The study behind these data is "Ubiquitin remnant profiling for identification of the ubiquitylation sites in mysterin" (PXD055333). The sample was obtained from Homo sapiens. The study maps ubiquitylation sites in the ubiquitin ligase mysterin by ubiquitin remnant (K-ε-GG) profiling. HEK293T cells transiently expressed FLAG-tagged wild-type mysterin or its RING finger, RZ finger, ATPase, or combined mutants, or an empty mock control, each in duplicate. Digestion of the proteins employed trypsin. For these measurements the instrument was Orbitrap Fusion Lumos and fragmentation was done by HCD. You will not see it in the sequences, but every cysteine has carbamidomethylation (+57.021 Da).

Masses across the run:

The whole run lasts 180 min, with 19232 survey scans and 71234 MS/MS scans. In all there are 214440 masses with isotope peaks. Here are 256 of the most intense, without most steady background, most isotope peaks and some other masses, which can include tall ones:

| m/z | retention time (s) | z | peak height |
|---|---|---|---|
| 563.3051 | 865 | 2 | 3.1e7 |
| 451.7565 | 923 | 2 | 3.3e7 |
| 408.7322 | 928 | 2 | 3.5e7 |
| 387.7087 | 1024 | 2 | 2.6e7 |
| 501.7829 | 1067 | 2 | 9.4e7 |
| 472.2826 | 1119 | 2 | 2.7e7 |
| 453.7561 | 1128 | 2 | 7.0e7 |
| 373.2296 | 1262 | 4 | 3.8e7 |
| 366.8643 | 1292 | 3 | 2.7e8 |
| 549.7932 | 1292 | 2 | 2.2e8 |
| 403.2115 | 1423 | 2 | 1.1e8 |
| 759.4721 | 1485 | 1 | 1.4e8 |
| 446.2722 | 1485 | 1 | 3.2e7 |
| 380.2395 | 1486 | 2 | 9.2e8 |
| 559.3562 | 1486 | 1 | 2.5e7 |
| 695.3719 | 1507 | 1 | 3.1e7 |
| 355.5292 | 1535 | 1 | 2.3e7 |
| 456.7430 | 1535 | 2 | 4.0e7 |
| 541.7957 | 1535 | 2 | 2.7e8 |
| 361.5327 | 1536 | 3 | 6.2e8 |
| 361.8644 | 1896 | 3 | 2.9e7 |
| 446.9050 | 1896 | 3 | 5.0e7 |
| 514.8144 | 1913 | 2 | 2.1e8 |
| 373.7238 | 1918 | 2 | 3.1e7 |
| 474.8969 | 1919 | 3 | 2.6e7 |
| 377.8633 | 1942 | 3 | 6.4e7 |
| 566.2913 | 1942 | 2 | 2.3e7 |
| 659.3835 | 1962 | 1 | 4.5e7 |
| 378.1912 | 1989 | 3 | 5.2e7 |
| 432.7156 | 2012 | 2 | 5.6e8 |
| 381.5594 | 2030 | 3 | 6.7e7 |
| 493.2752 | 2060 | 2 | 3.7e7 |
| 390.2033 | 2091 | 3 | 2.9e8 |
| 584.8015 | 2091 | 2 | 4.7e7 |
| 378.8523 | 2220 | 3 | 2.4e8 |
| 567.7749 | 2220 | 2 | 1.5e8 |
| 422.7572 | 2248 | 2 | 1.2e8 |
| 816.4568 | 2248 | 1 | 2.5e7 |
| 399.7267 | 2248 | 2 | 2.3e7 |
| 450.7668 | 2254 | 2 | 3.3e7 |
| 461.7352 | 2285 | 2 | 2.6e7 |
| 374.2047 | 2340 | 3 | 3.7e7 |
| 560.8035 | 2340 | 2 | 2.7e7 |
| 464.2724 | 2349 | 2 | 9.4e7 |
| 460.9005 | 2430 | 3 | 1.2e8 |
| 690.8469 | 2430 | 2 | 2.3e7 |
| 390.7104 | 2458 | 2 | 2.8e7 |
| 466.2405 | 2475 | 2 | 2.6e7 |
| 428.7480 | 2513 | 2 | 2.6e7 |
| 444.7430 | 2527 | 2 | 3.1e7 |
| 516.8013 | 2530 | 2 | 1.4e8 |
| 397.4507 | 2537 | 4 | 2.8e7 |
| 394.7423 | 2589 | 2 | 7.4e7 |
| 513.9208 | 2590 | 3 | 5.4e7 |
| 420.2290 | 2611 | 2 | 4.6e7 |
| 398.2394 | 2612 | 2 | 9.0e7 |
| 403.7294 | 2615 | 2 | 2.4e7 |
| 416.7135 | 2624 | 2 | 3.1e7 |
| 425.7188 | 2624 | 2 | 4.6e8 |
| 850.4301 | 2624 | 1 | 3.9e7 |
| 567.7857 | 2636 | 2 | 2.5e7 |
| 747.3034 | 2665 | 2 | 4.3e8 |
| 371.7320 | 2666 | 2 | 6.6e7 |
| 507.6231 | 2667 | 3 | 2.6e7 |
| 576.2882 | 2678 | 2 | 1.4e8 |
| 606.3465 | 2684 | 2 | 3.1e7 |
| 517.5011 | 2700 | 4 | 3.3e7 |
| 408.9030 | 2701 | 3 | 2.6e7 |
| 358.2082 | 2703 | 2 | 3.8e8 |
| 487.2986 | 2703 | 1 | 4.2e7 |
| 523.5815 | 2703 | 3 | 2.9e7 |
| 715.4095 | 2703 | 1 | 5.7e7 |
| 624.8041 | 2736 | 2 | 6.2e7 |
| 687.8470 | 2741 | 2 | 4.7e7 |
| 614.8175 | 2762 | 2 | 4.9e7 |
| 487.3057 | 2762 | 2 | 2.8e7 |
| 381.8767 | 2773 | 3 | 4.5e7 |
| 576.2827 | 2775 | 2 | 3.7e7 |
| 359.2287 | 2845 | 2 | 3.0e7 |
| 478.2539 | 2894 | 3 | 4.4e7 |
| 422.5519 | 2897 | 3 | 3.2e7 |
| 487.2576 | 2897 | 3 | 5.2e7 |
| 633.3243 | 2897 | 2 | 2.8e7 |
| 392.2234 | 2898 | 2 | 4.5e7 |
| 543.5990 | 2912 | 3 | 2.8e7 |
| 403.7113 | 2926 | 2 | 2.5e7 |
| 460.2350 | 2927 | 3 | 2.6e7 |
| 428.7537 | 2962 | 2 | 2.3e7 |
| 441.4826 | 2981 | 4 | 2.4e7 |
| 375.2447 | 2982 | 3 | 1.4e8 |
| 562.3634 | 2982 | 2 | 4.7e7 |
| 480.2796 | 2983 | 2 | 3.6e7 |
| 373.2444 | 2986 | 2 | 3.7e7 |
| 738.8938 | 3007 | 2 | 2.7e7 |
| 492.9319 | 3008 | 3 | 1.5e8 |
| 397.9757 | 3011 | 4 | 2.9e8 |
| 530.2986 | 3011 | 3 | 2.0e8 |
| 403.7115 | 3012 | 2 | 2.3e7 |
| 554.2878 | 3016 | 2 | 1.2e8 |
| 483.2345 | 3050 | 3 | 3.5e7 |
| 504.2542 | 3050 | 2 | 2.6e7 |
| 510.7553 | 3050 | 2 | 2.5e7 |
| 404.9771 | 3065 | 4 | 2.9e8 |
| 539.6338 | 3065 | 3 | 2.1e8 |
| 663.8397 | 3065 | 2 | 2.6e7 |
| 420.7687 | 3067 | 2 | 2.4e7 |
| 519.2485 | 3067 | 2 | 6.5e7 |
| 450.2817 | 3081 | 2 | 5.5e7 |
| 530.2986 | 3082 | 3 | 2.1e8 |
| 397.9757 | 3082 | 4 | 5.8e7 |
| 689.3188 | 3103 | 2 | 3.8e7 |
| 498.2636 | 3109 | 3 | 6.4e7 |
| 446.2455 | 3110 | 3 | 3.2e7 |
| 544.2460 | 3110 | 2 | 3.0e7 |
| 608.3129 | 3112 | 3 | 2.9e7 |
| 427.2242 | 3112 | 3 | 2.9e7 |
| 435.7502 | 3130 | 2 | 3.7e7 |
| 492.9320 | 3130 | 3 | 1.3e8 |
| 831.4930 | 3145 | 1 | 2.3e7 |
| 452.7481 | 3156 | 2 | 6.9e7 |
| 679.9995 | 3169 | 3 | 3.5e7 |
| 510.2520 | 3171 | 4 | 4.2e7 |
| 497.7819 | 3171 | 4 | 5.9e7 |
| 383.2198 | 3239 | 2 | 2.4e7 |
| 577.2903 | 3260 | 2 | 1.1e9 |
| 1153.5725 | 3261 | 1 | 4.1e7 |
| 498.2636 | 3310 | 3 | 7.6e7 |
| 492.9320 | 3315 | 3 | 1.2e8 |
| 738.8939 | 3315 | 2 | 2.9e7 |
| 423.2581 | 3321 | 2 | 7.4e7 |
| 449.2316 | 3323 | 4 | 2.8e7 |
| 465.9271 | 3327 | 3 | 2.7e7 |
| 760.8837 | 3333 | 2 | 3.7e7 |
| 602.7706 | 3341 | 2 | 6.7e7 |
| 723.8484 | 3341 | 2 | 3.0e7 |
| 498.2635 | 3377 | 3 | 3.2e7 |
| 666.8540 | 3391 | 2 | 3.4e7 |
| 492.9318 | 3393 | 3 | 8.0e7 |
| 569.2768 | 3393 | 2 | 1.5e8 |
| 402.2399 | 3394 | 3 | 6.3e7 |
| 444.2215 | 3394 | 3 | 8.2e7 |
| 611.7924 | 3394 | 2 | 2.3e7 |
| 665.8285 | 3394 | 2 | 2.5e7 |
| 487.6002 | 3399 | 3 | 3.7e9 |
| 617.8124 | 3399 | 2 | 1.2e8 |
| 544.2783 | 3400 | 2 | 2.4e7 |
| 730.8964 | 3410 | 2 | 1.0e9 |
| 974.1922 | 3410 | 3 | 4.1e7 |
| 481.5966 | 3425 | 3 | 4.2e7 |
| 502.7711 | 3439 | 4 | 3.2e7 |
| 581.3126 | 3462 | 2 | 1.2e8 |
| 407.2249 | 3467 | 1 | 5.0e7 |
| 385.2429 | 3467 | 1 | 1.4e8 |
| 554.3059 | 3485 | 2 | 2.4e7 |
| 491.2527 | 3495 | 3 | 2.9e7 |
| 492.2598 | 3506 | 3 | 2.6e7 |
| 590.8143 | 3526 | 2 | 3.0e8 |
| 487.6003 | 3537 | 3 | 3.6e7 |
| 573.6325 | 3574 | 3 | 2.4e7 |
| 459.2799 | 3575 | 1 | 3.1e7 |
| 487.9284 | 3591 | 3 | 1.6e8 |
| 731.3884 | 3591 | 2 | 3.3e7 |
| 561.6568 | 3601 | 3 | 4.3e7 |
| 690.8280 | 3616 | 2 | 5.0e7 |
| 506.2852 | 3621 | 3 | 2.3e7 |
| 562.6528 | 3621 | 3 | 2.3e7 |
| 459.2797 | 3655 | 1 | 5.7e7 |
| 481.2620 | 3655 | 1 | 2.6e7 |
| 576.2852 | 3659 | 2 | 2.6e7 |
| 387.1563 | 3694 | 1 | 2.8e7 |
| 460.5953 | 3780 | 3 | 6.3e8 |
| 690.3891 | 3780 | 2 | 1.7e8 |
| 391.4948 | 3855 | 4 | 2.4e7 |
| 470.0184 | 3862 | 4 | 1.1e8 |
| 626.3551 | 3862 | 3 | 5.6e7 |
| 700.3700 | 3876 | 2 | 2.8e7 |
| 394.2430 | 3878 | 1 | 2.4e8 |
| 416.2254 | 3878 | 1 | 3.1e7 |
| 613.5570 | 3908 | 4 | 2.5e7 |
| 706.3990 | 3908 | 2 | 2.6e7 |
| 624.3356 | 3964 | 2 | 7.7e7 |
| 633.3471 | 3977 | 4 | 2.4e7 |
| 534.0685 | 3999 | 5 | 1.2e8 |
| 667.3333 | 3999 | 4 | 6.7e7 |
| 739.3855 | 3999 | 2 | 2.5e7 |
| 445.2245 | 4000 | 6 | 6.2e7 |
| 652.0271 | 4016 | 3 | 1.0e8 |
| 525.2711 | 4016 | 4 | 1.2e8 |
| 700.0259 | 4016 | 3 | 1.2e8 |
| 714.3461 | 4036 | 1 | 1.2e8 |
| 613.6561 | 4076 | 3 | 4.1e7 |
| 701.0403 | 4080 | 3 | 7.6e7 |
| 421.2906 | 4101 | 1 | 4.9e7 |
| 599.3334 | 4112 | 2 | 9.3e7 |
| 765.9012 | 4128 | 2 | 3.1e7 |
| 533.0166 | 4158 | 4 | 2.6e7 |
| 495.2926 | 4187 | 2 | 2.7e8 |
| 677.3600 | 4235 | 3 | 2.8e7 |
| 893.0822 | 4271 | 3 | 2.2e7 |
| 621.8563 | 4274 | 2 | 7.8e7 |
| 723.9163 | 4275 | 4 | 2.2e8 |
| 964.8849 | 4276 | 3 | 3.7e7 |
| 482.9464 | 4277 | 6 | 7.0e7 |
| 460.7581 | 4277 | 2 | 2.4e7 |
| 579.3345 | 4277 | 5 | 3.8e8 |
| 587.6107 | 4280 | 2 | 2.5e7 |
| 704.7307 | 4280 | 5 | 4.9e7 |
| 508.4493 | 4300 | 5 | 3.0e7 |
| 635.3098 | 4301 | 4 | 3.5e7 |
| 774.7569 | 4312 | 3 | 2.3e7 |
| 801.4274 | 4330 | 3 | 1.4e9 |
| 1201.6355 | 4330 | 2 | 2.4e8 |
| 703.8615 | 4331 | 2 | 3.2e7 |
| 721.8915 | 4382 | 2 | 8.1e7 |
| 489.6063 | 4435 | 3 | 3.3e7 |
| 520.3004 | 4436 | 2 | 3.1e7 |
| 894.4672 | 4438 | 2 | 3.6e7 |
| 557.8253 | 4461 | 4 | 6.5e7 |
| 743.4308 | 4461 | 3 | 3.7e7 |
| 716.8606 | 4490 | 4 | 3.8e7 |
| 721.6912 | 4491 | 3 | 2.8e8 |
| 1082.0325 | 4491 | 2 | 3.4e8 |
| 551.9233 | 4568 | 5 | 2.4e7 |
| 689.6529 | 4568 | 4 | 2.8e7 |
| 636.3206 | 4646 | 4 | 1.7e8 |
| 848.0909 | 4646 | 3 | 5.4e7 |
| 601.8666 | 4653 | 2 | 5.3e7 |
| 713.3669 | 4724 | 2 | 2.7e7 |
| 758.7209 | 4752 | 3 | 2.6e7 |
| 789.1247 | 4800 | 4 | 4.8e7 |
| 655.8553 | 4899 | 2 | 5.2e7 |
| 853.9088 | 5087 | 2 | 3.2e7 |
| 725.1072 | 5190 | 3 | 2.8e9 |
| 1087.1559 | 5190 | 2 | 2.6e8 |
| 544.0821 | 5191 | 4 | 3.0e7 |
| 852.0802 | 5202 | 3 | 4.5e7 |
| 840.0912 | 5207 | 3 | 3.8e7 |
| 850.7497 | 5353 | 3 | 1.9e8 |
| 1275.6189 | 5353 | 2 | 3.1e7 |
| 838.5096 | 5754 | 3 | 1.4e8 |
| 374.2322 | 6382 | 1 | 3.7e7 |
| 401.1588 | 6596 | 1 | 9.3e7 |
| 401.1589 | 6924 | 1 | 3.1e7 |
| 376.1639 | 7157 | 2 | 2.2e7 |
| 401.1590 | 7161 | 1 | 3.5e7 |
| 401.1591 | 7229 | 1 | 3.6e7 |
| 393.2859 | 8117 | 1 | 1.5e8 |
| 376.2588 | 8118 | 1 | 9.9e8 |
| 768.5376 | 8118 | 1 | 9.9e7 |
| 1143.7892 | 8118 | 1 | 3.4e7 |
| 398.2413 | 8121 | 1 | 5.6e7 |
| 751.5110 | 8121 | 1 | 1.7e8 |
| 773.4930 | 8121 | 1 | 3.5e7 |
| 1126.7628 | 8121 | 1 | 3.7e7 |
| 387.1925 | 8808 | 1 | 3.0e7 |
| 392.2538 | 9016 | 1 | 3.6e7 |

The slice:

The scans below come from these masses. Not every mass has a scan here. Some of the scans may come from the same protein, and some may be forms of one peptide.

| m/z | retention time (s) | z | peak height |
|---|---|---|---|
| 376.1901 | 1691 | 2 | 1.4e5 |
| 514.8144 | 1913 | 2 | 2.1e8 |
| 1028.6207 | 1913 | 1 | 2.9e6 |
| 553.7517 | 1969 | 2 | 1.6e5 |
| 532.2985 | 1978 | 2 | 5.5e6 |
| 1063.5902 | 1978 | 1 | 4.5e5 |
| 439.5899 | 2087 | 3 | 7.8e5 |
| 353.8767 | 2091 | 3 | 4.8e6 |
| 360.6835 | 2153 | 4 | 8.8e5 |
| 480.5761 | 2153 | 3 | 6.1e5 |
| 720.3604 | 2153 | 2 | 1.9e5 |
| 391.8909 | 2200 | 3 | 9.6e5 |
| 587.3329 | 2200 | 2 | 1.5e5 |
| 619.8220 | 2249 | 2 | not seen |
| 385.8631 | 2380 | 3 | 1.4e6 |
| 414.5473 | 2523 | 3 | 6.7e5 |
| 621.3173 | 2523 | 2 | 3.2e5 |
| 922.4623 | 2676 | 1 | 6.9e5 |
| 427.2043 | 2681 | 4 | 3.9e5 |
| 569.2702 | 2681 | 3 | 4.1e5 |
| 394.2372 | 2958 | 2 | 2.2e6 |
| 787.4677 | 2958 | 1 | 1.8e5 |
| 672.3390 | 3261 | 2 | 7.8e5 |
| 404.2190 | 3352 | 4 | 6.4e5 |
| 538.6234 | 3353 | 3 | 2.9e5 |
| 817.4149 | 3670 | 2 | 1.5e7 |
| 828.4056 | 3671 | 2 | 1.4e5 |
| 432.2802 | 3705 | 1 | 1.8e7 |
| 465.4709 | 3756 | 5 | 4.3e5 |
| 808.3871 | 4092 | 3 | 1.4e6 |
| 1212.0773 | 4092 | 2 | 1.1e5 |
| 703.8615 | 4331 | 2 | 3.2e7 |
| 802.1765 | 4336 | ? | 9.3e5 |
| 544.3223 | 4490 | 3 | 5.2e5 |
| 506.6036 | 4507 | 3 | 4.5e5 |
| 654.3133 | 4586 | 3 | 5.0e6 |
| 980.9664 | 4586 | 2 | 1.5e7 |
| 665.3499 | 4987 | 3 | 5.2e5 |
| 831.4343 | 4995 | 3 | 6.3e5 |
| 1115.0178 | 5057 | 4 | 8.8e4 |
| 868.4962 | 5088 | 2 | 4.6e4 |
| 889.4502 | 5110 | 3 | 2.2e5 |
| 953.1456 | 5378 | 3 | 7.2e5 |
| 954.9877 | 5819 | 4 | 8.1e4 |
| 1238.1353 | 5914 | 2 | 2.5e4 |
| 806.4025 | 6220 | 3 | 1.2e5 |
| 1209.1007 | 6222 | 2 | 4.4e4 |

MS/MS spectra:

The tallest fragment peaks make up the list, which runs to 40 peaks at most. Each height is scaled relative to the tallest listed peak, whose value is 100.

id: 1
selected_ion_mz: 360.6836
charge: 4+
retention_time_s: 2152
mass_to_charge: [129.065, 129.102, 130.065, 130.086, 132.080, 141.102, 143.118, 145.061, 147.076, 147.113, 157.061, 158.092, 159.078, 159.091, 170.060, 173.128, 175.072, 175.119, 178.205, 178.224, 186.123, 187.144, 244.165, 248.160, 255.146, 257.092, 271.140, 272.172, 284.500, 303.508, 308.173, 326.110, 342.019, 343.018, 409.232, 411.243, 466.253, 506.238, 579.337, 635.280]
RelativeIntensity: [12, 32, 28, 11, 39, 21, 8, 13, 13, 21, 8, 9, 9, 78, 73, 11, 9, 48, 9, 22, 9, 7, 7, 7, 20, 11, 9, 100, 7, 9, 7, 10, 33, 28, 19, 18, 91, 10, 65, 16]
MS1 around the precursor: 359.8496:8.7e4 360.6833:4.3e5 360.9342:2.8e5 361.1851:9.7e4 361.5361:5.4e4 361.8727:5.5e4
Sequence: WSSGGSGK[+114.0429]LGHPR (firm)
From: Golgi to ER traffic protein 4 homolog (GET4, Q7L5D6)
Annotated peaks:
145.061,int. SG
147.076,int. SS-28
157.061,int. SS-18
158.092,y1-17
159.091,imm(W)
175.072,int. SS
175.119,y1
255.146,y2-17
272.172,y2
308.173,int. LGH
409.232,y3
411.243,y6^2
466.253,y4
579.337,y5

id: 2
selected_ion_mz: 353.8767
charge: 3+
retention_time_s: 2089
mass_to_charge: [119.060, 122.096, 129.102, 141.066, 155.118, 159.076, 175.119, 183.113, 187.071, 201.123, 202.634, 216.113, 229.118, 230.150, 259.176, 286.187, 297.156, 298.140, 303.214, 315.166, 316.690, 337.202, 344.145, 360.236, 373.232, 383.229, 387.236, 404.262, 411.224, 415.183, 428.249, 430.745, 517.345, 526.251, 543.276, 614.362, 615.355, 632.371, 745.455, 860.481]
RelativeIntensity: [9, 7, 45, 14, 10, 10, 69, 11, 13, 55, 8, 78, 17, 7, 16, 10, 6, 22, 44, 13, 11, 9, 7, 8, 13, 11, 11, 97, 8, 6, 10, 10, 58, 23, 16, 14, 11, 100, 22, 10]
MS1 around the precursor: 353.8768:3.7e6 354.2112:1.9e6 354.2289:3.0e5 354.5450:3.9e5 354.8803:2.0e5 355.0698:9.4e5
Sequence: KADIDLTKR (firm)
From: Small ribosomal subunit protein uS13 (RPS18, P62269)
Annotated peaks:
159.076,int. AD-28
175.119,y1
183.113,b2-17
187.071,int. AD
201.123,int. DI-28
202.634,y3^2
229.118,int. DI
230.150,int. TK
259.176,y4^2
286.187,y2-17
297.156,b3-18
298.140,b3-17
303.214,y2
315.166,b3
316.690,y5^2
344.145,int. DID
373.232,y6^2
387.236,y3-17
404.262,y3
411.224,b4-17
415.183,int. ADID
428.249,b4
430.745,y7^2
517.345,y4
526.251,b5-17
543.276,b5
614.362,y5-18
632.371,y5
745.455,y6
860.481,y7

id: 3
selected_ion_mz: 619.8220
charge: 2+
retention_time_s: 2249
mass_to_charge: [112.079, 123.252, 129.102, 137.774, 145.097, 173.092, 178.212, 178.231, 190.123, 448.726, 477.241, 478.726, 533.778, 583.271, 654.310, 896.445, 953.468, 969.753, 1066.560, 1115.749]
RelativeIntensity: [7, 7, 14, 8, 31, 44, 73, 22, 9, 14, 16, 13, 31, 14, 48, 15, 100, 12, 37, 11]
Sequence: TAIGK[+114.0429]AGYTDK (firm)
From: Alpha-enolase (ENO1, P06733)
Annotated peaks:
129.102,y1-18
145.097,a2
173.092,b2
448.726,y7^2
477.241,y8^2
533.778,y9^2
583.271,y5
654.310,y6
896.445,y7
953.468,y8
1066.560,y9

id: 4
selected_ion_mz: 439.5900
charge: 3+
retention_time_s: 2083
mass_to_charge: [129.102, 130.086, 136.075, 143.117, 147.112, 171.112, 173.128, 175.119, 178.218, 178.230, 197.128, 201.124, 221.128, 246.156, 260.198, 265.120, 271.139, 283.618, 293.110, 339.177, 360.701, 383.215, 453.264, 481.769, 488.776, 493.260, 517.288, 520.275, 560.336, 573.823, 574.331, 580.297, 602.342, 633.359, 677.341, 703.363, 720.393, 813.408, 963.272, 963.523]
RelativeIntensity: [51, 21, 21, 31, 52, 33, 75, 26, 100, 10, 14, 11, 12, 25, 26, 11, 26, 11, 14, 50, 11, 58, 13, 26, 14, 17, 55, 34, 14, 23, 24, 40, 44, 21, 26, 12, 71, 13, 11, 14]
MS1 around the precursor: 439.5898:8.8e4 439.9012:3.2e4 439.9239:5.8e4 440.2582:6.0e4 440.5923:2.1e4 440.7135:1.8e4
Sequence: LGLAK[+114.0429]SIHHAR (firm)
From: Small ribosomal subunit protein uS4 (RPS9, P46781)
Annotated peaks:
143.117,a2
171.112,b2
173.128,int. SI-28
175.119,y1
201.124,int. SI
246.156,y2
360.701,y6^2
383.215,y3
481.769,y7^2
517.288,y8^2
520.275,y4
573.823,y9^2
602.342,y10^2
633.359,y5
703.363,y6-17
720.393,y6

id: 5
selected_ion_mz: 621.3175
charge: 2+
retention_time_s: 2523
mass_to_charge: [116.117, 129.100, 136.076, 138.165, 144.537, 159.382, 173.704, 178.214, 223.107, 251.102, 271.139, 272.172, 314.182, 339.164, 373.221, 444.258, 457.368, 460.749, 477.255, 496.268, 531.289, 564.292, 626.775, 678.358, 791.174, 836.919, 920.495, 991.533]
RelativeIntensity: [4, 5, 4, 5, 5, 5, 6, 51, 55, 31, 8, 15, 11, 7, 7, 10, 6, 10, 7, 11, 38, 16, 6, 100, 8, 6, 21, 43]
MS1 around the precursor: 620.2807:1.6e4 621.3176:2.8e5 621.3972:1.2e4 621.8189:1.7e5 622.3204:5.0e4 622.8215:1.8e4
Sequence: SYAK[+114.0429]FSATPR (firm)
From: 26S proteasome regulatory subunit 7 (PSMC2, P35998)
Annotated peaks:
136.076,imm(Y)
223.107,a2
251.102,b2
272.172,y2
314.182,int. AK[+114.0429]
373.221,y3
444.258,y4
460.749,y7^2
496.268,y8^2
531.289,y5
678.358,y6
920.495,y7
991.533,y8

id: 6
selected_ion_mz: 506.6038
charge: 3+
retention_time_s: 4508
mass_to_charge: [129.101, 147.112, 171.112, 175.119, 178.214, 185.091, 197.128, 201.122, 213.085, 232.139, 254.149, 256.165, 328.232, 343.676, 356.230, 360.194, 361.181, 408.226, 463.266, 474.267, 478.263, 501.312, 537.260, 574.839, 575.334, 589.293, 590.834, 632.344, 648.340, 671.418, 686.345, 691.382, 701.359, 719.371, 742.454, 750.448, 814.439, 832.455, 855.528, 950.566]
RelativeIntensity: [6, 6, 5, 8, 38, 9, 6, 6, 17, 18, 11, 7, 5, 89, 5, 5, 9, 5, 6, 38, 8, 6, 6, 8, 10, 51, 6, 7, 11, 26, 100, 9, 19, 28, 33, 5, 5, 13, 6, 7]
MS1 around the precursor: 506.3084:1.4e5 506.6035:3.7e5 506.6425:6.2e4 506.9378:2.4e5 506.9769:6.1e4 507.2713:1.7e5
Sequence: K[+114.0429]IEFSLPDLEGR (firm)
From: 26S proteasome regulatory subunit 7 (PSMC2, P35998)
Annotated peaks:
175.119,y1
185.091,int. PD-28
201.122,int. SL
213.085,int. PD
232.139,y2
328.232,a2
343.676,y6^2
356.230,b2
361.181,y3
474.267,y4
589.293,y5
632.344,b4
686.345,y6
701.359,b5-18
719.371,b5
814.439,b6-18
832.455,b6

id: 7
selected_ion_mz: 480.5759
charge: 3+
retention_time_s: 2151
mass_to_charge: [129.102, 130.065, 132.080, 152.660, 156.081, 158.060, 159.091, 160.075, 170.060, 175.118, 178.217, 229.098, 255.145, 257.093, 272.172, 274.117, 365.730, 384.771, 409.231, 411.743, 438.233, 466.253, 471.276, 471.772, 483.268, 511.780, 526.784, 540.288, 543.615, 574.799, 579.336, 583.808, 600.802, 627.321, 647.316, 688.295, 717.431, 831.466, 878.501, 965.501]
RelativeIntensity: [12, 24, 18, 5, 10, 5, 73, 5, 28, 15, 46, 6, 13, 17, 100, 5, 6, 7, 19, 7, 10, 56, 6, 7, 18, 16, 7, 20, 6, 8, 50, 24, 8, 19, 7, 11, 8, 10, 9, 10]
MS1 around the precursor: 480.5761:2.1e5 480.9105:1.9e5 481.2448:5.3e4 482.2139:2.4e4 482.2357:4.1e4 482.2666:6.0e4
Same neutral mass as scan 1, in a different charge state and at about the same time. Recurring here: that scan's y1, y2, y3, y4 and y5.
Sequence: WSSGGSGK[+114.0429]LGHPR (firm)
From: Golgi to ER traffic protein 4 homolog (GET4, Q7L5D6)
Annotated peaks:
159.091,imm(W)
175.118,y1
255.145,y2-17
272.172,y2
274.117,b2
409.231,y3
466.253,y4
483.268,y8^2
511.780,y9^2
540.288,y10^2
574.799,y11-18^2
579.336,y5
583.808,y11^2
627.321,y12^2
878.501,y7

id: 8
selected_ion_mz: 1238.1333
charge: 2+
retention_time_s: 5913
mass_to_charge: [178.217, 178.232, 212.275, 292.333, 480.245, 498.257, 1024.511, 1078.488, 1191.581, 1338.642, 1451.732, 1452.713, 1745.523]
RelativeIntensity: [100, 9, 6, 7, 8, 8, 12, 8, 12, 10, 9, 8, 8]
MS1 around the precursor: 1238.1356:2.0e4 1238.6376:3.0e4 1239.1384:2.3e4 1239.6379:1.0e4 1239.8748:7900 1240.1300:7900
Sequence: [-17.0265]-QATTIIADNIIFLSDQTKEK[+114.0429]E (tentative); else [-17.0265]-QATTIIADNIIFLSDQTK[+114.0429]EKE (tentative)
The site of the modification is ambiguous.
From: Single-stranded DNA-binding protein, mitochondrial (SSBP1, Q04837)
Annotated peaks, taking the likeliest candidate:
480.245,b5-18
498.257,b5
1024.511,b10
1078.488,y8
1191.581,y9
1338.642,y10
1451.732,y11

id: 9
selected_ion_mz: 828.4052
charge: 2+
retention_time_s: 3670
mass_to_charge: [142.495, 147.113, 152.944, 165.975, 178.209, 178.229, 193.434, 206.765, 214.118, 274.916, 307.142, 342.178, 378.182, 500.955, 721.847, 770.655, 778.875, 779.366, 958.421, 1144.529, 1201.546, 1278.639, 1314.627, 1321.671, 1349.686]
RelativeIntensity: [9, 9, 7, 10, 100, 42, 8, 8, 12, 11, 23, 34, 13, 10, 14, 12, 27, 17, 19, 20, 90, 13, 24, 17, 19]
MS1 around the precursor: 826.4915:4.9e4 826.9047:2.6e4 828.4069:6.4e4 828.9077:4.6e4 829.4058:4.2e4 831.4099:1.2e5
Sequence: VNQIGSVTESLQACK with a sodium ion in place of a proton (+21.982 Da); the site is not settled (good)
From: Alpha-enolase (ENO1, P06733) (or a close relative)
Annotated peaks:
147.113,y1
214.118,b2
307.142,y2
342.178,b3
378.182,y3
721.847,y13^2
778.875,y14^2
958.421,y8
1144.529,y10
1201.546,y11
1278.639,b12
1314.627,y12
1321.671,a13
1349.686,b13

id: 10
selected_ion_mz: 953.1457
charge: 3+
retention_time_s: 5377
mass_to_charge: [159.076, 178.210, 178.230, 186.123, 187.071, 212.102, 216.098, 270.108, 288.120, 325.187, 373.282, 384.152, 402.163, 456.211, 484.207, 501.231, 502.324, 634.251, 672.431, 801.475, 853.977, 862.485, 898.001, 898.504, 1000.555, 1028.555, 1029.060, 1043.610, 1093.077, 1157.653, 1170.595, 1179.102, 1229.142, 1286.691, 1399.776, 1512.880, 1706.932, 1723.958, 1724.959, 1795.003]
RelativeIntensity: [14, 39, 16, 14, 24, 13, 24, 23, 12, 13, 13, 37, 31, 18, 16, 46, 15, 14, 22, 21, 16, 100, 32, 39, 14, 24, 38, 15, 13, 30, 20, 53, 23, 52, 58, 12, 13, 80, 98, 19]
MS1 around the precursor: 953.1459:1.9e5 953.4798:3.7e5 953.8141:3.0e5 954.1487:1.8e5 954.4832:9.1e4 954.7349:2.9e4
Sequence: DATNVGDEGGFAPNILENK[+114.0429]EGLELLK (firm)
From: Alpha-enolase (ENO1, P06733)
Annotated peaks:
159.076,a2
187.071,b2
212.102,int. PN
216.098,int. TN
270.108,b3-18
288.120,b3
325.187,int. PNI
373.282,y3
384.152,b4-18
402.163,b4
484.207,b5-17
501.231,b5
502.324,y4
672.431,y6
801.475,y7
853.977,y14-17^2
862.485,y14^2
898.001,y15^2
898.504,y15^2 M+1
1028.555,y18^2
1029.060,y18^2 M+1
1043.610,y8
1093.077,y19^2
1157.653,y9
1170.595,y21-17^2
1179.102,y21^2
1286.691,y10
1399.776,y11
1512.880,y12
1706.932,y14-17
1723.958,y14
1724.959,y14 M+1
1795.003,y15

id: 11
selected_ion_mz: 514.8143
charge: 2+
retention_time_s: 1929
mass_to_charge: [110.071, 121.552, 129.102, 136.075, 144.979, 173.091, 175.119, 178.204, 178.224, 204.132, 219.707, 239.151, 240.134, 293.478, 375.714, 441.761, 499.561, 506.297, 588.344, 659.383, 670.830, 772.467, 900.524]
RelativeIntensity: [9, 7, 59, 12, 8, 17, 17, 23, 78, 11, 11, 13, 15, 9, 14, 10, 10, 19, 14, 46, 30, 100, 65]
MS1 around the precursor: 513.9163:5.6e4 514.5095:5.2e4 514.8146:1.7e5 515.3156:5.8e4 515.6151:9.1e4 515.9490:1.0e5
Sequence: KAGLNVK[+114.0429]GK (good)
From: Phosphate-regulating neutral endopeptidase PHEX (PHEX, P78562)
Annotated peaks:
129.102,y1-18
204.132,y2
239.151,b3-18
240.134,b3-17
441.761,b8^2
506.297,precursor-17^2
659.383,y5
772.467,y6
900.524,y8

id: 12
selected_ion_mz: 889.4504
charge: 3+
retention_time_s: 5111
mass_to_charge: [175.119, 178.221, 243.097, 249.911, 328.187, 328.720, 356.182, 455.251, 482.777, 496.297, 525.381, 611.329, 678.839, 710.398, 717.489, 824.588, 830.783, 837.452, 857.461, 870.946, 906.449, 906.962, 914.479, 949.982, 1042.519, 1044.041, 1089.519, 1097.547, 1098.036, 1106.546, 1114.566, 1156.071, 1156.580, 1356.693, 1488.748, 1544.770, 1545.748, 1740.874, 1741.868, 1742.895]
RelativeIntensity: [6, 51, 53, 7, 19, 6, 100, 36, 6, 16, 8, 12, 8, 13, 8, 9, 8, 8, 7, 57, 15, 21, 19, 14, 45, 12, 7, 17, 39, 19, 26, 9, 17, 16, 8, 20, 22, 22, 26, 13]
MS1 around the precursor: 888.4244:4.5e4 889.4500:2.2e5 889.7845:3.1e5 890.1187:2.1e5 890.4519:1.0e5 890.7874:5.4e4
Sequence: [+42.0106]-AELVQGQSAPVGMK[+114.0429]AEGFVDALHR (firm)
From: Far upstream element-binding protein 3 (FUBP3, Q96I24)
Annotated peaks:
175.119,y1
243.097,b2
328.187,a3
356.182,b3
455.251,b4
496.297,y4
611.329,y5
710.398,y6
857.461,y7
870.946,y15^2
906.449,y16^2
914.479,y8
949.982,y17^2
1042.519,y19^2
1097.547,y10-17
1098.036,y20-17^2
1106.546,y20^2
1114.566,y10
1156.071,y21^2
1156.580,y21^2 M+1
1356.693,y11
1544.770,y13
1740.874,y15
1741.868,y15 M+1

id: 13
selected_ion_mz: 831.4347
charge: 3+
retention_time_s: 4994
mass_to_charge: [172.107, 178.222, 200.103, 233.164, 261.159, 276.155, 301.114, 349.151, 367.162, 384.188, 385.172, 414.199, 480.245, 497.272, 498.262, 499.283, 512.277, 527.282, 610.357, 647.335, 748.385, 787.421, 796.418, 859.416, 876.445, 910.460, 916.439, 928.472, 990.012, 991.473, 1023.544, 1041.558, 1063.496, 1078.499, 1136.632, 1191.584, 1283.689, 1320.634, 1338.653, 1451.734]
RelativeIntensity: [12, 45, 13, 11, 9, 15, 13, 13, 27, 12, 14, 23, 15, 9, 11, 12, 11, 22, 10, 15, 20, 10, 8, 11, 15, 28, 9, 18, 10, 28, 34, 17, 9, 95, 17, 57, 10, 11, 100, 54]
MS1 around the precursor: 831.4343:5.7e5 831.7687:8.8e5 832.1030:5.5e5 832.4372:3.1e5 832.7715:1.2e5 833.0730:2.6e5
Sequence: QATTIIADNIIFLSDQTK[+114.0429]EKE (good)
From: Single-stranded DNA-binding protein, mitochondrial (SSBP1, Q04837)
Annotated peaks:
172.107,a2
200.103,b2
233.164,int. IF-28
261.159,int. IF
276.155,y2
301.114,int. ADN
384.188,b4-18
385.172,b4-17
414.199,int. IADN
497.272,b5-18
610.357,b6-18
647.335,y4
748.385,y5
796.418,b8-18
859.416,y6-17
876.445,y6
910.460,b9-18
928.472,b9
991.473,y7
1023.544,b10-18
1041.558,b10
1078.499,y8
1136.632,b11-18
1191.584,y9
1283.689,b12-18
1320.634,y10-18
1338.653,y10
1451.734,y11

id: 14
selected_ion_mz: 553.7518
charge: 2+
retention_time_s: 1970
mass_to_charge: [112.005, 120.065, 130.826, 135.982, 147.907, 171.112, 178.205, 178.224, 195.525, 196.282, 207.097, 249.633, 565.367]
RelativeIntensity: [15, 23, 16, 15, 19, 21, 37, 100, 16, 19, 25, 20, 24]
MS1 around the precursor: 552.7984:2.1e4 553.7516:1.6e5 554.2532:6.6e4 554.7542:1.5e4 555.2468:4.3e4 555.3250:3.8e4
Sequence: IGEDNEK[+114.0429]ST (good)
From: Phosphatidylcholine:ceramide cholinephosphotransferase 2 (SGMS2, Q8NHU3)
Annotated peaks:
120.065,y1
171.112,b2
207.097,y2

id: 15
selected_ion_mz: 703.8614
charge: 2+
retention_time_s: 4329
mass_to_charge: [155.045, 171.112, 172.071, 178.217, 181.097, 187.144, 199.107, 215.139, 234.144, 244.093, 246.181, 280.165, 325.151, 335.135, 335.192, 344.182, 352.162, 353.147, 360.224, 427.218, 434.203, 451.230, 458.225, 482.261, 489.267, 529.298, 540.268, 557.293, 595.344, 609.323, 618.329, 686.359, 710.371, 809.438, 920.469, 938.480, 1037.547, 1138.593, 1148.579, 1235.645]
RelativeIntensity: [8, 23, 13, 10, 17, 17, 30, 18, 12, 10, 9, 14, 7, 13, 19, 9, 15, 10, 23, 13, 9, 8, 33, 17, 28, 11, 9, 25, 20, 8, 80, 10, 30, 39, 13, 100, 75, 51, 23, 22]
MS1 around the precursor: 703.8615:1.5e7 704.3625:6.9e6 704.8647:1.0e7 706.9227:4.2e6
Sequence: GNPTVEVDLFTSK (firm)
From: Alpha-enolase (ENO1, P06733)
Annotated peaks:
155.045,b2-17
171.112,int. PT-28
172.071,b2
181.097,int. PT-18
199.107,int. PT
234.144,y2
335.192,y3
352.162,b4-18
353.147,b4-17
427.218,int. PTVE
451.230,b5-18
482.261,y4
595.344,y5
609.323,y11-18^2
618.329,y11^2
710.371,y6
809.438,y7
920.469,y8-18
938.480,y8
1037.547,y9
1138.593,y10
1235.645,y11

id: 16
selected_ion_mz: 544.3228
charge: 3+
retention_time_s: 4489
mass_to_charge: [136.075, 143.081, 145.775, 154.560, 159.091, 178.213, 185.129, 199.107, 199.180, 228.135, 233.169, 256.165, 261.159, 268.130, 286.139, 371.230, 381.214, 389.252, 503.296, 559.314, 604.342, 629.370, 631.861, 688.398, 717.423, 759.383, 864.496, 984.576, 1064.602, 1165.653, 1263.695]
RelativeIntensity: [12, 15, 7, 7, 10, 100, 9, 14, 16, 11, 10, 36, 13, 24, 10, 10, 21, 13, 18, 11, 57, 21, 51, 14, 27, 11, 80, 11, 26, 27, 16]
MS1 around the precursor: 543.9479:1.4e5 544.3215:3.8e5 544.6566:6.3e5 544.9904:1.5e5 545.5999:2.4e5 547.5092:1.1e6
Sequence: AAILPTSIFLTNK[+114.0429]K (good); else AAILPTSIFLTNKK[+114.0429] (speculative)
The site of the modification is ambiguous.
From: Protein arginine N-methyltransferase 5 (PRMT5, O14744)
Annotated peaks, taking the likeliest candidate:
143.081,b2
185.129,int. AI
199.107,int. PT
256.165,b3
261.159,int. IF
268.130,int. PTS-18
286.139,int. PTS
389.252,y2
503.296,y3
604.342,y4
631.861,y10^2
688.398,y11^2
717.423,y5
864.496,y6
1064.602,y8
1165.653,y9

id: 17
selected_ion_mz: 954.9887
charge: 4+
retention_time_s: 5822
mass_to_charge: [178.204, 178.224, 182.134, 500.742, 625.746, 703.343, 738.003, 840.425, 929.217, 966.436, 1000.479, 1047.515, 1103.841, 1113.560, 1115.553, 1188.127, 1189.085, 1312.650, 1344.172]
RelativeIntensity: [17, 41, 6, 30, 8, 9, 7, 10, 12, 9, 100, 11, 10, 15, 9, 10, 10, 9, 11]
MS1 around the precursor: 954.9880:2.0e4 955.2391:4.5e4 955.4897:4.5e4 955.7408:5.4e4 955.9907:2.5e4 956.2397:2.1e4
Sequence: ELSPDIAHLASLK[+114.0429]TLDLSNNQLSEIPAELADCPK (tentative)
From: Leucine-rich repeat-containing protein 47 (LRRC47, Q8N1G4), if the peptide is right
Annotated peaks:
500.742,y9^2
703.343,y6
1000.479,y9
1113.560,y10
1344.172,b24-17^2

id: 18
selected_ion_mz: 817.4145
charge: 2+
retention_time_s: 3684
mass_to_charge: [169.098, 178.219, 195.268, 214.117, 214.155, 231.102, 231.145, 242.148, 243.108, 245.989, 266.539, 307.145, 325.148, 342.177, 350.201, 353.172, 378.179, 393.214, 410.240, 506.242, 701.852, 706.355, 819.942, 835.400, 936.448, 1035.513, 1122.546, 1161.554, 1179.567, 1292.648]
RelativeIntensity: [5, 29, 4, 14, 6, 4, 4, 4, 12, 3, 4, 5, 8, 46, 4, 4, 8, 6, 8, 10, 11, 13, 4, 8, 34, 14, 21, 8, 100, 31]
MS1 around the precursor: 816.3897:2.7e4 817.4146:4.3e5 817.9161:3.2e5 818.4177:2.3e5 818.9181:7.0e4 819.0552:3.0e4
Compared with scan 9, this peptide measures about 21.98 Da lighter. Shared peaks include scan 9's b2, b3, y2 and y3. Moved by the same mass: that scan's y8 to 936.448, y10 to 1122.546, y11 to 1179.567, y12 to 1292.648.
Sequence: VNQIGSVTESLQACK (good); else VNQIGSVTESIQACK (speculative)
The I/L forms fit the peaks equally well.
From: Alpha-enolase (ENO1, P06733) (or a close relative)
Annotated peaks, taking the likeliest candidate:
214.117,b2
214.155,int. QI-28
242.148,int. QI
243.108,int. NQ
307.145,y2
325.148,b3-17
342.177,b3
378.179,y3
506.242,y4
701.852,y13-18^2
706.355,y6
835.400,y7
936.448,y8
1035.513,y9
1122.546,y10
1161.554,y11-18
1179.567,y11
1292.648,y12

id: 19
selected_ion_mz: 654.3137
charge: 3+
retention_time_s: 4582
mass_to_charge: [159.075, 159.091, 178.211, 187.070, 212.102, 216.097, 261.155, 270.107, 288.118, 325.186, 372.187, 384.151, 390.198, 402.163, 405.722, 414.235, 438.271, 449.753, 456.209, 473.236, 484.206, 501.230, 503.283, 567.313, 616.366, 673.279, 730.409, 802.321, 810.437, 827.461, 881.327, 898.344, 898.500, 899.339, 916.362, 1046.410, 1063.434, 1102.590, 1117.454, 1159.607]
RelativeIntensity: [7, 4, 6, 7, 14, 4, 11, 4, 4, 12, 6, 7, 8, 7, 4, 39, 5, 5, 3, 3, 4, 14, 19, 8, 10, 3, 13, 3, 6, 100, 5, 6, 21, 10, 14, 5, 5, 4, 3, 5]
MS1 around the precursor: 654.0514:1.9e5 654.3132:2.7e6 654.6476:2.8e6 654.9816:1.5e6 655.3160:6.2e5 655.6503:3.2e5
Relative to scan 10, the neutral mass is about 896.50 Da lighter. Recurring here: scan 10's b2, b3, b4 and b5. Shifted by that mass, divided by the ion's charge: that scan's y9 to 261.155 (y2 here), y10 to 390.198 (y3 here), y11 to 503.283 (y4 here), y14 to 827.461 (y7 here), y14^2 to 414.235 (y7^2 here).
Sequence: DATNVGDEGGFAPNILENK (firm)
From: Alpha-enolase (ENO1, P06733)
Annotated peaks:
159.075,a2
187.070,b2
212.102,int. PN
216.097,int. TN
261.155,y2
270.107,b3-18
288.118,b3
325.186,int. PNI
372.187,y3-18
384.151,b4-18
390.198,y3
402.163,b4
405.722,y7-17^2
414.235,y7^2
438.271,int. PNIL
449.753,y8^2
473.236,a5
484.206,b5-17
501.230,b5
503.283,y4
567.313,int. PNILE
616.366,y5
673.279,b7
730.409,y6
802.321,b8
810.437,y7-17
827.461,y7
898.500,y8
899.339,b10-17
916.362,b10
1046.410,b11-17
1063.434,b11
1102.590,y10
1159.607,y11

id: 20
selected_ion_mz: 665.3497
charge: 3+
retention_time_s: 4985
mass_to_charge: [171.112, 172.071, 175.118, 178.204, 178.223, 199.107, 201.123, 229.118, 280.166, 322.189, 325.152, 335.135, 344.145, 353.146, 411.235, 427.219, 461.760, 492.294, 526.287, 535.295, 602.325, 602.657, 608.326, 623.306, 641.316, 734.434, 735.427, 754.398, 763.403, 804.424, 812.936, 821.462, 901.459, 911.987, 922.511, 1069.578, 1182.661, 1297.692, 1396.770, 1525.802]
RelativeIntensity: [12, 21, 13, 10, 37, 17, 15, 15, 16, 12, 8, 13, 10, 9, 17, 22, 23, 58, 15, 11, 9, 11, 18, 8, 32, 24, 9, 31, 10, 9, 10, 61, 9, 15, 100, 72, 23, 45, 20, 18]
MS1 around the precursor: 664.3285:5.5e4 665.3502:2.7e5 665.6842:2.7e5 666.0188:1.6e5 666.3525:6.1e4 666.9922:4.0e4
Compared with scan 15, this peptide measures about 587.32 Da heavier. The peaks in common include that scan's b2. Moved by the same mass: that scan's y2 to 821.462 (y6 here), y3 to 922.511 (y7 here), y4 to 1069.578 (y8 here), y5 to 1182.661 (y9 here), y6 to 1297.692 (y10 here).
Sequence: GNPTVEVDLFTSK[+114.0429]GLFR (firm)
From: Alpha-enolase (ENO1, P06733)
Annotated peaks:
171.112,int. GL
172.071,b2
175.118,y1
199.107,int. PT
201.123,int. TV
229.118,int. VE
322.189,y2
344.145,int. EVD
353.146,b4-17
411.235,y6^2
427.219,int. PTVE
461.760,y7^2
492.294,y4
526.287,y8-18^2
535.295,y8^2
608.326,y15^3
641.316,int. PTVEVD
734.434,y5
754.398,y12-18^2
763.403,y12^2
812.936,y13^2
821.462,y6
901.459,b16-18^2
911.987,y15^2
922.511,y7
1069.578,y8
1182.661,y9
1297.692,y10
1396.770,y11
1525.802,y12

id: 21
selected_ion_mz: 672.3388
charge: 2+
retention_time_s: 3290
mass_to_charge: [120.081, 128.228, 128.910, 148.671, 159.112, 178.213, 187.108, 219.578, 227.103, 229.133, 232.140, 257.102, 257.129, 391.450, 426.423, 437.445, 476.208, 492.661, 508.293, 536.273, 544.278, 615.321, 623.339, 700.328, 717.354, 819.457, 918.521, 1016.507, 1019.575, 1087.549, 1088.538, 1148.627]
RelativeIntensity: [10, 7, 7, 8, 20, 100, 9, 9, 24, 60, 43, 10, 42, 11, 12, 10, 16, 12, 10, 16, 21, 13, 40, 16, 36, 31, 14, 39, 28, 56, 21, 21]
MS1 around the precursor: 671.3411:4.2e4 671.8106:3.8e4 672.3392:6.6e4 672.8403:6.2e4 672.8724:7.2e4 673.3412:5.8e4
Sequence: none found

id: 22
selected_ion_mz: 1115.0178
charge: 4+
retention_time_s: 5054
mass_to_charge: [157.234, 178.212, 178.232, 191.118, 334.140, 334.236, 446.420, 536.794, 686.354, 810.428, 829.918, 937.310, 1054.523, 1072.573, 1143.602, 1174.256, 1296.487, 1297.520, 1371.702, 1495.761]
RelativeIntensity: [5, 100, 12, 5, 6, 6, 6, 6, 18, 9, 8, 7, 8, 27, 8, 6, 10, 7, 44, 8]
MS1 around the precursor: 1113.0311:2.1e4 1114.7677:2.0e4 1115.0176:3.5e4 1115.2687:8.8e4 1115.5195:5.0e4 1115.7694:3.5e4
Sequence: no reliable match

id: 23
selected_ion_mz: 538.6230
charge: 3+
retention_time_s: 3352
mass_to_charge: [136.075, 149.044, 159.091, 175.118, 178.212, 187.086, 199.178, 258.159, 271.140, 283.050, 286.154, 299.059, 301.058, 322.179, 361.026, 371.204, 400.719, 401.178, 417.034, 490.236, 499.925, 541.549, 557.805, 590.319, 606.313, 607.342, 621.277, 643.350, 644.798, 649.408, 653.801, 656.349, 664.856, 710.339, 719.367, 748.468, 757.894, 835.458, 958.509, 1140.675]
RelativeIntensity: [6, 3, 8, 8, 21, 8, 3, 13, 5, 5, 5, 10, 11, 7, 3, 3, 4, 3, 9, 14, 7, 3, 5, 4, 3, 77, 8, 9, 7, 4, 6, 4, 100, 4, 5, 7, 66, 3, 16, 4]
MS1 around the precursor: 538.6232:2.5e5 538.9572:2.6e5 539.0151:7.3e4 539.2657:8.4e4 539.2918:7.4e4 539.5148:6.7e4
Sequence: VWDVRPFAPK[+114.0429]ER (firm)
From: U5 small nuclear ribonucleoprotein 40 kDa protein (SNRNP40, Q96DI7)
Annotated peaks:
159.091,imm(W)
175.118,y1
258.159,a2
286.154,b2
322.179,y4^2
371.204,int. DVR
401.178,b3
557.805,y8^2
607.342,y9^2
643.350,y4
656.349,b5
664.856,y10^2
757.894,y11^2
958.509,y7

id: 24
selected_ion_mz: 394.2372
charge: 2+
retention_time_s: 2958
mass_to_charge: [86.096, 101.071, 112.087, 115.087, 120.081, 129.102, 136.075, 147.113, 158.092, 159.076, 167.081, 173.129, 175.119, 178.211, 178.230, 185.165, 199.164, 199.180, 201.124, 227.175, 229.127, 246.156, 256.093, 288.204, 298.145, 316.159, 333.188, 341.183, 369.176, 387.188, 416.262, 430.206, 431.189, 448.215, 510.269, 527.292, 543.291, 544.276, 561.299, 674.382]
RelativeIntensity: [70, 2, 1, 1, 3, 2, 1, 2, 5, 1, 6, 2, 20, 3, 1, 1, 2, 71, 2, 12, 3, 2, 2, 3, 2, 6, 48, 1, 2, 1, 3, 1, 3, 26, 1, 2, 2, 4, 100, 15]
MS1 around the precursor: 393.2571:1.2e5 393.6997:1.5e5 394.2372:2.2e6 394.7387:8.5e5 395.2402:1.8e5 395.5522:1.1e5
Sequence: LILDSAR (firm)
From: Transketolase (TKT, P29401)
Annotated peaks:
86.096,imm(L/I)
112.087,imm(R-17)
158.092,y1-17
159.076,int. SA
175.119,y1
199.180,a2
227.175,b2
229.127,y2-17
246.156,y2
316.159,y3-17
333.188,y3
387.188,int. LDSA
430.206,y4-18
431.189,y4-17
448.215,y4
543.291,y5-18
544.276,y5-17
561.299,y5
674.382,y6

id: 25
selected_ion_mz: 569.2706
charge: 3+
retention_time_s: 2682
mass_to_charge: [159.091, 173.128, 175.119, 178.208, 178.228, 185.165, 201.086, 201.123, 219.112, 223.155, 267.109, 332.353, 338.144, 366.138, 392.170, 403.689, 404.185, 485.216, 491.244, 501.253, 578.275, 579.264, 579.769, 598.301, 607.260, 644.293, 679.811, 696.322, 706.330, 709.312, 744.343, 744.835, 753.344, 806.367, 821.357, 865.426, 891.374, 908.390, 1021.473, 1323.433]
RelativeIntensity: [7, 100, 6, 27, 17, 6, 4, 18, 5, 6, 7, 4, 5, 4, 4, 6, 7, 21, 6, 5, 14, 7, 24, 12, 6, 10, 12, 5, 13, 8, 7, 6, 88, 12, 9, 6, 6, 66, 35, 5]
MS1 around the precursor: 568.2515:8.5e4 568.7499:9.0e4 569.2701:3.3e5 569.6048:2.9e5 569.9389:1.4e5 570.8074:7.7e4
Sequence: TVFAEHISDECK[+114.0429]R (firm)
From: Large ribosomal subunit protein uL3 (RPL3, P39023)
Annotated peaks:
173.128,a2
175.119,y1
201.086,int. AE
201.123,b2
219.112,int. FA
267.109,int. EH
338.144,int. AEH
485.216,int. FAEH
579.769,y8^2
644.293,y9^2
679.811,y10^2
706.330,y4
744.343,y11-18^2
744.835,y11-17^2
753.344,y11^2
821.357,y5
908.390,y6
1021.473,y7

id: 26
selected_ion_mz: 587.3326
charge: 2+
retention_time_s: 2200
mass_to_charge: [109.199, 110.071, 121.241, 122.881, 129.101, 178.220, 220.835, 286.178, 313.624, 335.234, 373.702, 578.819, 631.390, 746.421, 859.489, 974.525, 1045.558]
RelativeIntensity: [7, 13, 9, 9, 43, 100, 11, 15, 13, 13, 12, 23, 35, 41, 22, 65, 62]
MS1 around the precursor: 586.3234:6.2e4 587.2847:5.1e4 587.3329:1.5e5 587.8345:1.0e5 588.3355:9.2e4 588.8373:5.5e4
Relative to scan 2, the neutral mass is about 114.04 Da heavier. Shifted by that mass: scan 2's y4 to 631.390, y5 to 746.421, y6 to 859.489, y7 to 974.525.
Sequence: KADIDLTK[+114.0429]R (firm)
From: Small ribosomal subunit protein uS13 (RPS18, P62269)
Annotated peaks:
578.819,precursor-17^2
631.390,y4
746.421,y5
859.489,y6
974.525,y7
1045.558,y8

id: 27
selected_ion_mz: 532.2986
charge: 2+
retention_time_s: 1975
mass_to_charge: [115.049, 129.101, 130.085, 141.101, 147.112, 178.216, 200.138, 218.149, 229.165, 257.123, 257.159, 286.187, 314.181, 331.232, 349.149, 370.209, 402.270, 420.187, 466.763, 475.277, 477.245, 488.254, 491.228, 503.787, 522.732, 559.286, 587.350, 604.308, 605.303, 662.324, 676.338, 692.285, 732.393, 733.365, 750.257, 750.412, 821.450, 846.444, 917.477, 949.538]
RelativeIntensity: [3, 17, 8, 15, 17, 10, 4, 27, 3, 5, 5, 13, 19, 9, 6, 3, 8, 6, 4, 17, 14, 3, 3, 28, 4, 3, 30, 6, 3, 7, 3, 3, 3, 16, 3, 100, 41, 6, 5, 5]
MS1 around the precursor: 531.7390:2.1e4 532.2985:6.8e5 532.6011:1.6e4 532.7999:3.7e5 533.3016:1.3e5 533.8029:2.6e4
Sequence: K[+114.0429]AYGQALAK (firm)
From: Transketolase (TKT, P29401)
Annotated peaks:
129.101,y1-18
130.085,y1-17
147.112,y1
200.138,y2-18
218.149,y2
257.123,int. GQA
286.187,a2
314.181,b2
331.232,y3
349.149,int. YGQ
370.209,int. GQAL
402.270,y4
420.187,int. AYGQ
477.245,b3
587.350,y6
662.324,b5
733.365,b6
750.412,y7
821.450,y8
846.444,b7
917.477,b8

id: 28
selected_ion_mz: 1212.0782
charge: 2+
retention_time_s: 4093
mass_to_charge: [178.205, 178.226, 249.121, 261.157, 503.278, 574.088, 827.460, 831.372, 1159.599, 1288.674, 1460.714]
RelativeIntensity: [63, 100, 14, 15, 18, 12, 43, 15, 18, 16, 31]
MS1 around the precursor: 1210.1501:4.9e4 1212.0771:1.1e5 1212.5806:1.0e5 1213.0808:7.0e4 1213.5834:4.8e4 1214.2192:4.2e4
Relative to scan 19, the neutral mass is about 462.22 Da heavier. Shared peaks include scan 19's y2, y4, y7 and y11.
Sequence: YGK[+114.0429]DATNVGDEGGFAPNILENK (good)
From: Alpha-enolase (ENO1, P06733)
Annotated peaks:
261.157,y2
503.278,y4
827.460,y7
1159.599,y11
1288.674,y12
1460.714,y14

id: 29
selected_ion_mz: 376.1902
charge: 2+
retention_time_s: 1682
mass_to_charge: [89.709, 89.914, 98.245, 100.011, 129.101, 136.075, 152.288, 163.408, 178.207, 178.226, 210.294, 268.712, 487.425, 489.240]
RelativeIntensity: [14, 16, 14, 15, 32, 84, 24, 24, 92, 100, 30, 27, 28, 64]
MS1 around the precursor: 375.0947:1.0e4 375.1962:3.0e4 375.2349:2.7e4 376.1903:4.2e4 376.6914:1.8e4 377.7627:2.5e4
Sequence: YVGEGAR (tentative)
From: 26S proteasome regulatory subunit 7 (PSMC2, P35998), if the peptide is right
Annotated peaks:
136.075,imm(Y)
489.240,y5

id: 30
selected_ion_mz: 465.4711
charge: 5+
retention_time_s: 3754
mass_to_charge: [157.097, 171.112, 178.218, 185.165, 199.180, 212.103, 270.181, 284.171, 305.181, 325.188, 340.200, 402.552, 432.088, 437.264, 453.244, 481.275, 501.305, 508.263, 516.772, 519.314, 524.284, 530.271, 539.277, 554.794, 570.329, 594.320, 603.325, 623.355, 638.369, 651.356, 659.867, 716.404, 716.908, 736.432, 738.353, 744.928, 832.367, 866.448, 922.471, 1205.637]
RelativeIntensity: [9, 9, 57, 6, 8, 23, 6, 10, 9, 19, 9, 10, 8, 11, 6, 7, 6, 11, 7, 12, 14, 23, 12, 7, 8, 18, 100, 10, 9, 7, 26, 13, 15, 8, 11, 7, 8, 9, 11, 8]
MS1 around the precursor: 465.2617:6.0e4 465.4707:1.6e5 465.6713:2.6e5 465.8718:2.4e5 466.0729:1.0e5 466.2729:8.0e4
Sequence: no reliable match

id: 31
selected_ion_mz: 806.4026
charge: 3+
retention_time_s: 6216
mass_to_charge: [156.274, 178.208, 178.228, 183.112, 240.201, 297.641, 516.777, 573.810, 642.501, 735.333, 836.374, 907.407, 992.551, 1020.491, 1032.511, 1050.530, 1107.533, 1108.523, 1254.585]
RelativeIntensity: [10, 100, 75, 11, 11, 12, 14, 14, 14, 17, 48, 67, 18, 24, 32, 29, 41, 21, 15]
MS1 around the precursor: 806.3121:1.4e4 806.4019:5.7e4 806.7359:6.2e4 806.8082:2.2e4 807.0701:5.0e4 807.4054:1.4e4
Sequence: [-17.0265]-QVEGK[+114.0429]NPVTIFSLATNEMWR (good)
From: Single-stranded DNA-binding protein, mitochondrial (SSBP1, Q04837)
Annotated peaks:
183.112,a2
735.333,y5
836.374,y6
907.407,y7
1020.491,y8
1032.511,b9-18
1050.530,b9
1107.533,y9
1254.585,y10

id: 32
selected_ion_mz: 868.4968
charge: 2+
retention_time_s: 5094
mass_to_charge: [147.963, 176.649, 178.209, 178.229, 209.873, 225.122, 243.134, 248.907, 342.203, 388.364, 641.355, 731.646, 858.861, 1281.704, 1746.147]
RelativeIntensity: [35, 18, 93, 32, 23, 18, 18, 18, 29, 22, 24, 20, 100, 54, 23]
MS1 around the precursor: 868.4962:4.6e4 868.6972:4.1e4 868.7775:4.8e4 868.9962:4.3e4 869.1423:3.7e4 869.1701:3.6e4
Sequence: [+42.0106]-SLVIPEK[+114.0429]FQHILR (good)
From: Small ribosomal subunit protein uS13 (RPS18, P62269)
Annotated peaks:
225.122,b2-18
243.134,b2
342.203,b3
641.355,y9^2
1281.704,y9

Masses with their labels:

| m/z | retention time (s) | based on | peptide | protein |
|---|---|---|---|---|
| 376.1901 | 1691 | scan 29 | YVGEGAR (uncertain) | PSMC2, if the peptide is right |
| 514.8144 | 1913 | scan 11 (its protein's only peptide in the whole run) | KAGLNVK[+114.0429]GK | PHEX (rests on one peptide) |
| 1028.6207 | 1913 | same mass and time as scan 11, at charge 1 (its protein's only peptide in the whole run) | KAGLNVK[+114.0429]GK | PHEX (rests on one peptide) |
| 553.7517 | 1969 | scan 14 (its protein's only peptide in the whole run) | IGEDNEK[+114.0429]ST | SGMS2 (rests on one peptide) |
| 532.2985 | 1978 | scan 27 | K[+114.0429]AYGQALAK | TKT |
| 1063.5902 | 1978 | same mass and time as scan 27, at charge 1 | K[+114.0429]AYGQALAK | TKT |
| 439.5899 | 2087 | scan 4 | LGLAK[+114.0429]SIHHAR | RPS9 |
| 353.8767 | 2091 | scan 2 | KADIDLTKR | RPS18 |
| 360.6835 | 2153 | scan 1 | WSSGGSGK[+114.0429]LGHPR | GET4 |
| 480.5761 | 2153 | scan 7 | WSSGGSGK[+114.0429]LGHPR | GET4 |
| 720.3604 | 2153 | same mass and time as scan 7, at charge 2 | WSSGGSGK[+114.0429]LGHPR | GET4 |
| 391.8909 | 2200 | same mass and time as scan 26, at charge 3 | KADIDLTK[+114.0429]R | RPS18 |
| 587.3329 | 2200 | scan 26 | KADIDLTK[+114.0429]R | RPS18 |
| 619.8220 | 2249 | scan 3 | TAIGK[+114.0429]AGYTDK | ENO1 |
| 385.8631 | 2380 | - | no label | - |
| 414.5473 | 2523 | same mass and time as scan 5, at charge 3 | SYAK[+114.0429]FSATPR | PSMC2 |
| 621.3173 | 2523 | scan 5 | SYAK[+114.0429]FSATPR | PSMC2 |
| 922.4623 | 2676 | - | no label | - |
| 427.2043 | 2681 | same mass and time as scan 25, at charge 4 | TVFAEHISDECK[+114.0429]R | RPL3 |
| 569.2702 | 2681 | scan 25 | TVFAEHISDECK[+114.0429]R | RPL3 |
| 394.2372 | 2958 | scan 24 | LILDSAR | TKT |
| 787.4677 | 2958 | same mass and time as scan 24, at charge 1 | LILDSAR | TKT |
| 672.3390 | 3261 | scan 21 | no label | - |
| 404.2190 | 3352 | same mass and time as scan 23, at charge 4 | VWDVRPFAPK[+114.0429]ER | SNRNP40 |
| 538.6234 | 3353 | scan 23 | VWDVRPFAPK[+114.0429]ER | SNRNP40 |
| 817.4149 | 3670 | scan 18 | VNQIGSVTESLQACK | ENO1 (or a close relative) |
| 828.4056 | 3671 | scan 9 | VNQIGSVTESLQACK plus a sodium ion in place of a proton (+21.982 Da), site not determined | ENO1 (or a close relative) |
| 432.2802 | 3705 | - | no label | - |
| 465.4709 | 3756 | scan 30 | no label | - |
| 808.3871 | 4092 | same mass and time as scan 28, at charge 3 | YGK[+114.0429]DATNVGDEGGFAPNILENK | ENO1 |
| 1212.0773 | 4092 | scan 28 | YGK[+114.0429]DATNVGDEGGFAPNILENK | ENO1 |
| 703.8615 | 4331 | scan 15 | GNPTVEVDLFTSK | ENO1 |
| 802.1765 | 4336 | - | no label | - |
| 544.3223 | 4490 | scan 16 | AAILPTSIFLTNK[+114.0429]K (site uncertain) | PRMT5 |
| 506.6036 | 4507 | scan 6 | K[+114.0429]IEFSLPDLEGR | PSMC2 |
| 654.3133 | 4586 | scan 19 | DATNVGDEGGFAPNILENK | ENO1 |
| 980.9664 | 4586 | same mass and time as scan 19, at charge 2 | DATNVGDEGGFAPNILENK | ENO1 |
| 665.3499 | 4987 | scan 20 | GNPTVEVDLFTSK[+114.0429]GLFR | ENO1 |
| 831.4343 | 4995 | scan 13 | QATTIIADNIIFLSDQTK[+114.0429]EKE | SSBP1 |
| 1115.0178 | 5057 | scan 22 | no label | - |
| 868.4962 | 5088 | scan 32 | [+42.0106]-SLVIPEK[+114.0429]FQHILR | RPS18 |
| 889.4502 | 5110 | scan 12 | [+42.0106]-AELVQGQSAPVGMK[+114.0429]AEGFVDALHR | FUBP3 |
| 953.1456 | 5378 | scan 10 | DATNVGDEGGFAPNILENK[+114.0429]EGLELLK | ENO1 |
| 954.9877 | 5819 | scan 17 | ELSPDIAHLASLK[+114.0429]TLDLSNNQLSEIPAELADCPK (uncertain) | LRRC47, if the peptide is right |
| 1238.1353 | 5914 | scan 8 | [-17.0265]-QATTIIADNIIFLSDQTKEK[+114.0429]E (site uncertain) | SSBP1 |
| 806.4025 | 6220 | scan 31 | [-17.0265]-QVEGK[+114.0429]NPVTIFSLATNEMWR | SSBP1 |
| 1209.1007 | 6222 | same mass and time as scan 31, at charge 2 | [-17.0265]-QVEGK[+114.0429]NPVTIFSLATNEMWR | SSBP1 |

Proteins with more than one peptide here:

- Scans 2, 26 and 32: 2 peptides of Small ribosomal subunit protein uS13 (RPS18, P62269). These scans cover residues 2-14 and 47-55 of its 152 residues.
- Scans 3, 9, 10, 15, 18, 19, 20 and 28: 7 peptides of Alpha-enolase (ENO1, P06733). These scans cover residues 16-32, 200-239 and 344-358 of its 434 residues. 1 of the peptides could also come from a close relative.
- Scans 5 and 6: 2 peptides of 26S proteasome regulatory subunit 7 (PSMC2, P35998). These scans cover residues 340-351 and 419-428 of its 433 residues. Scan 29 may belong here too.
- Scans 8, 13 and 31: 2 peptides of Single-stranded DNA-binding protein, mitochondrial (SSBP1, Q04837). These scans cover residues 47-66 and 128-148 of its 148 residues.
- Scans 24 and 27: 2 peptides of Transketolase (TKT, P29401). These scans cover residues 319-327 and 544-550 of its 623 residues.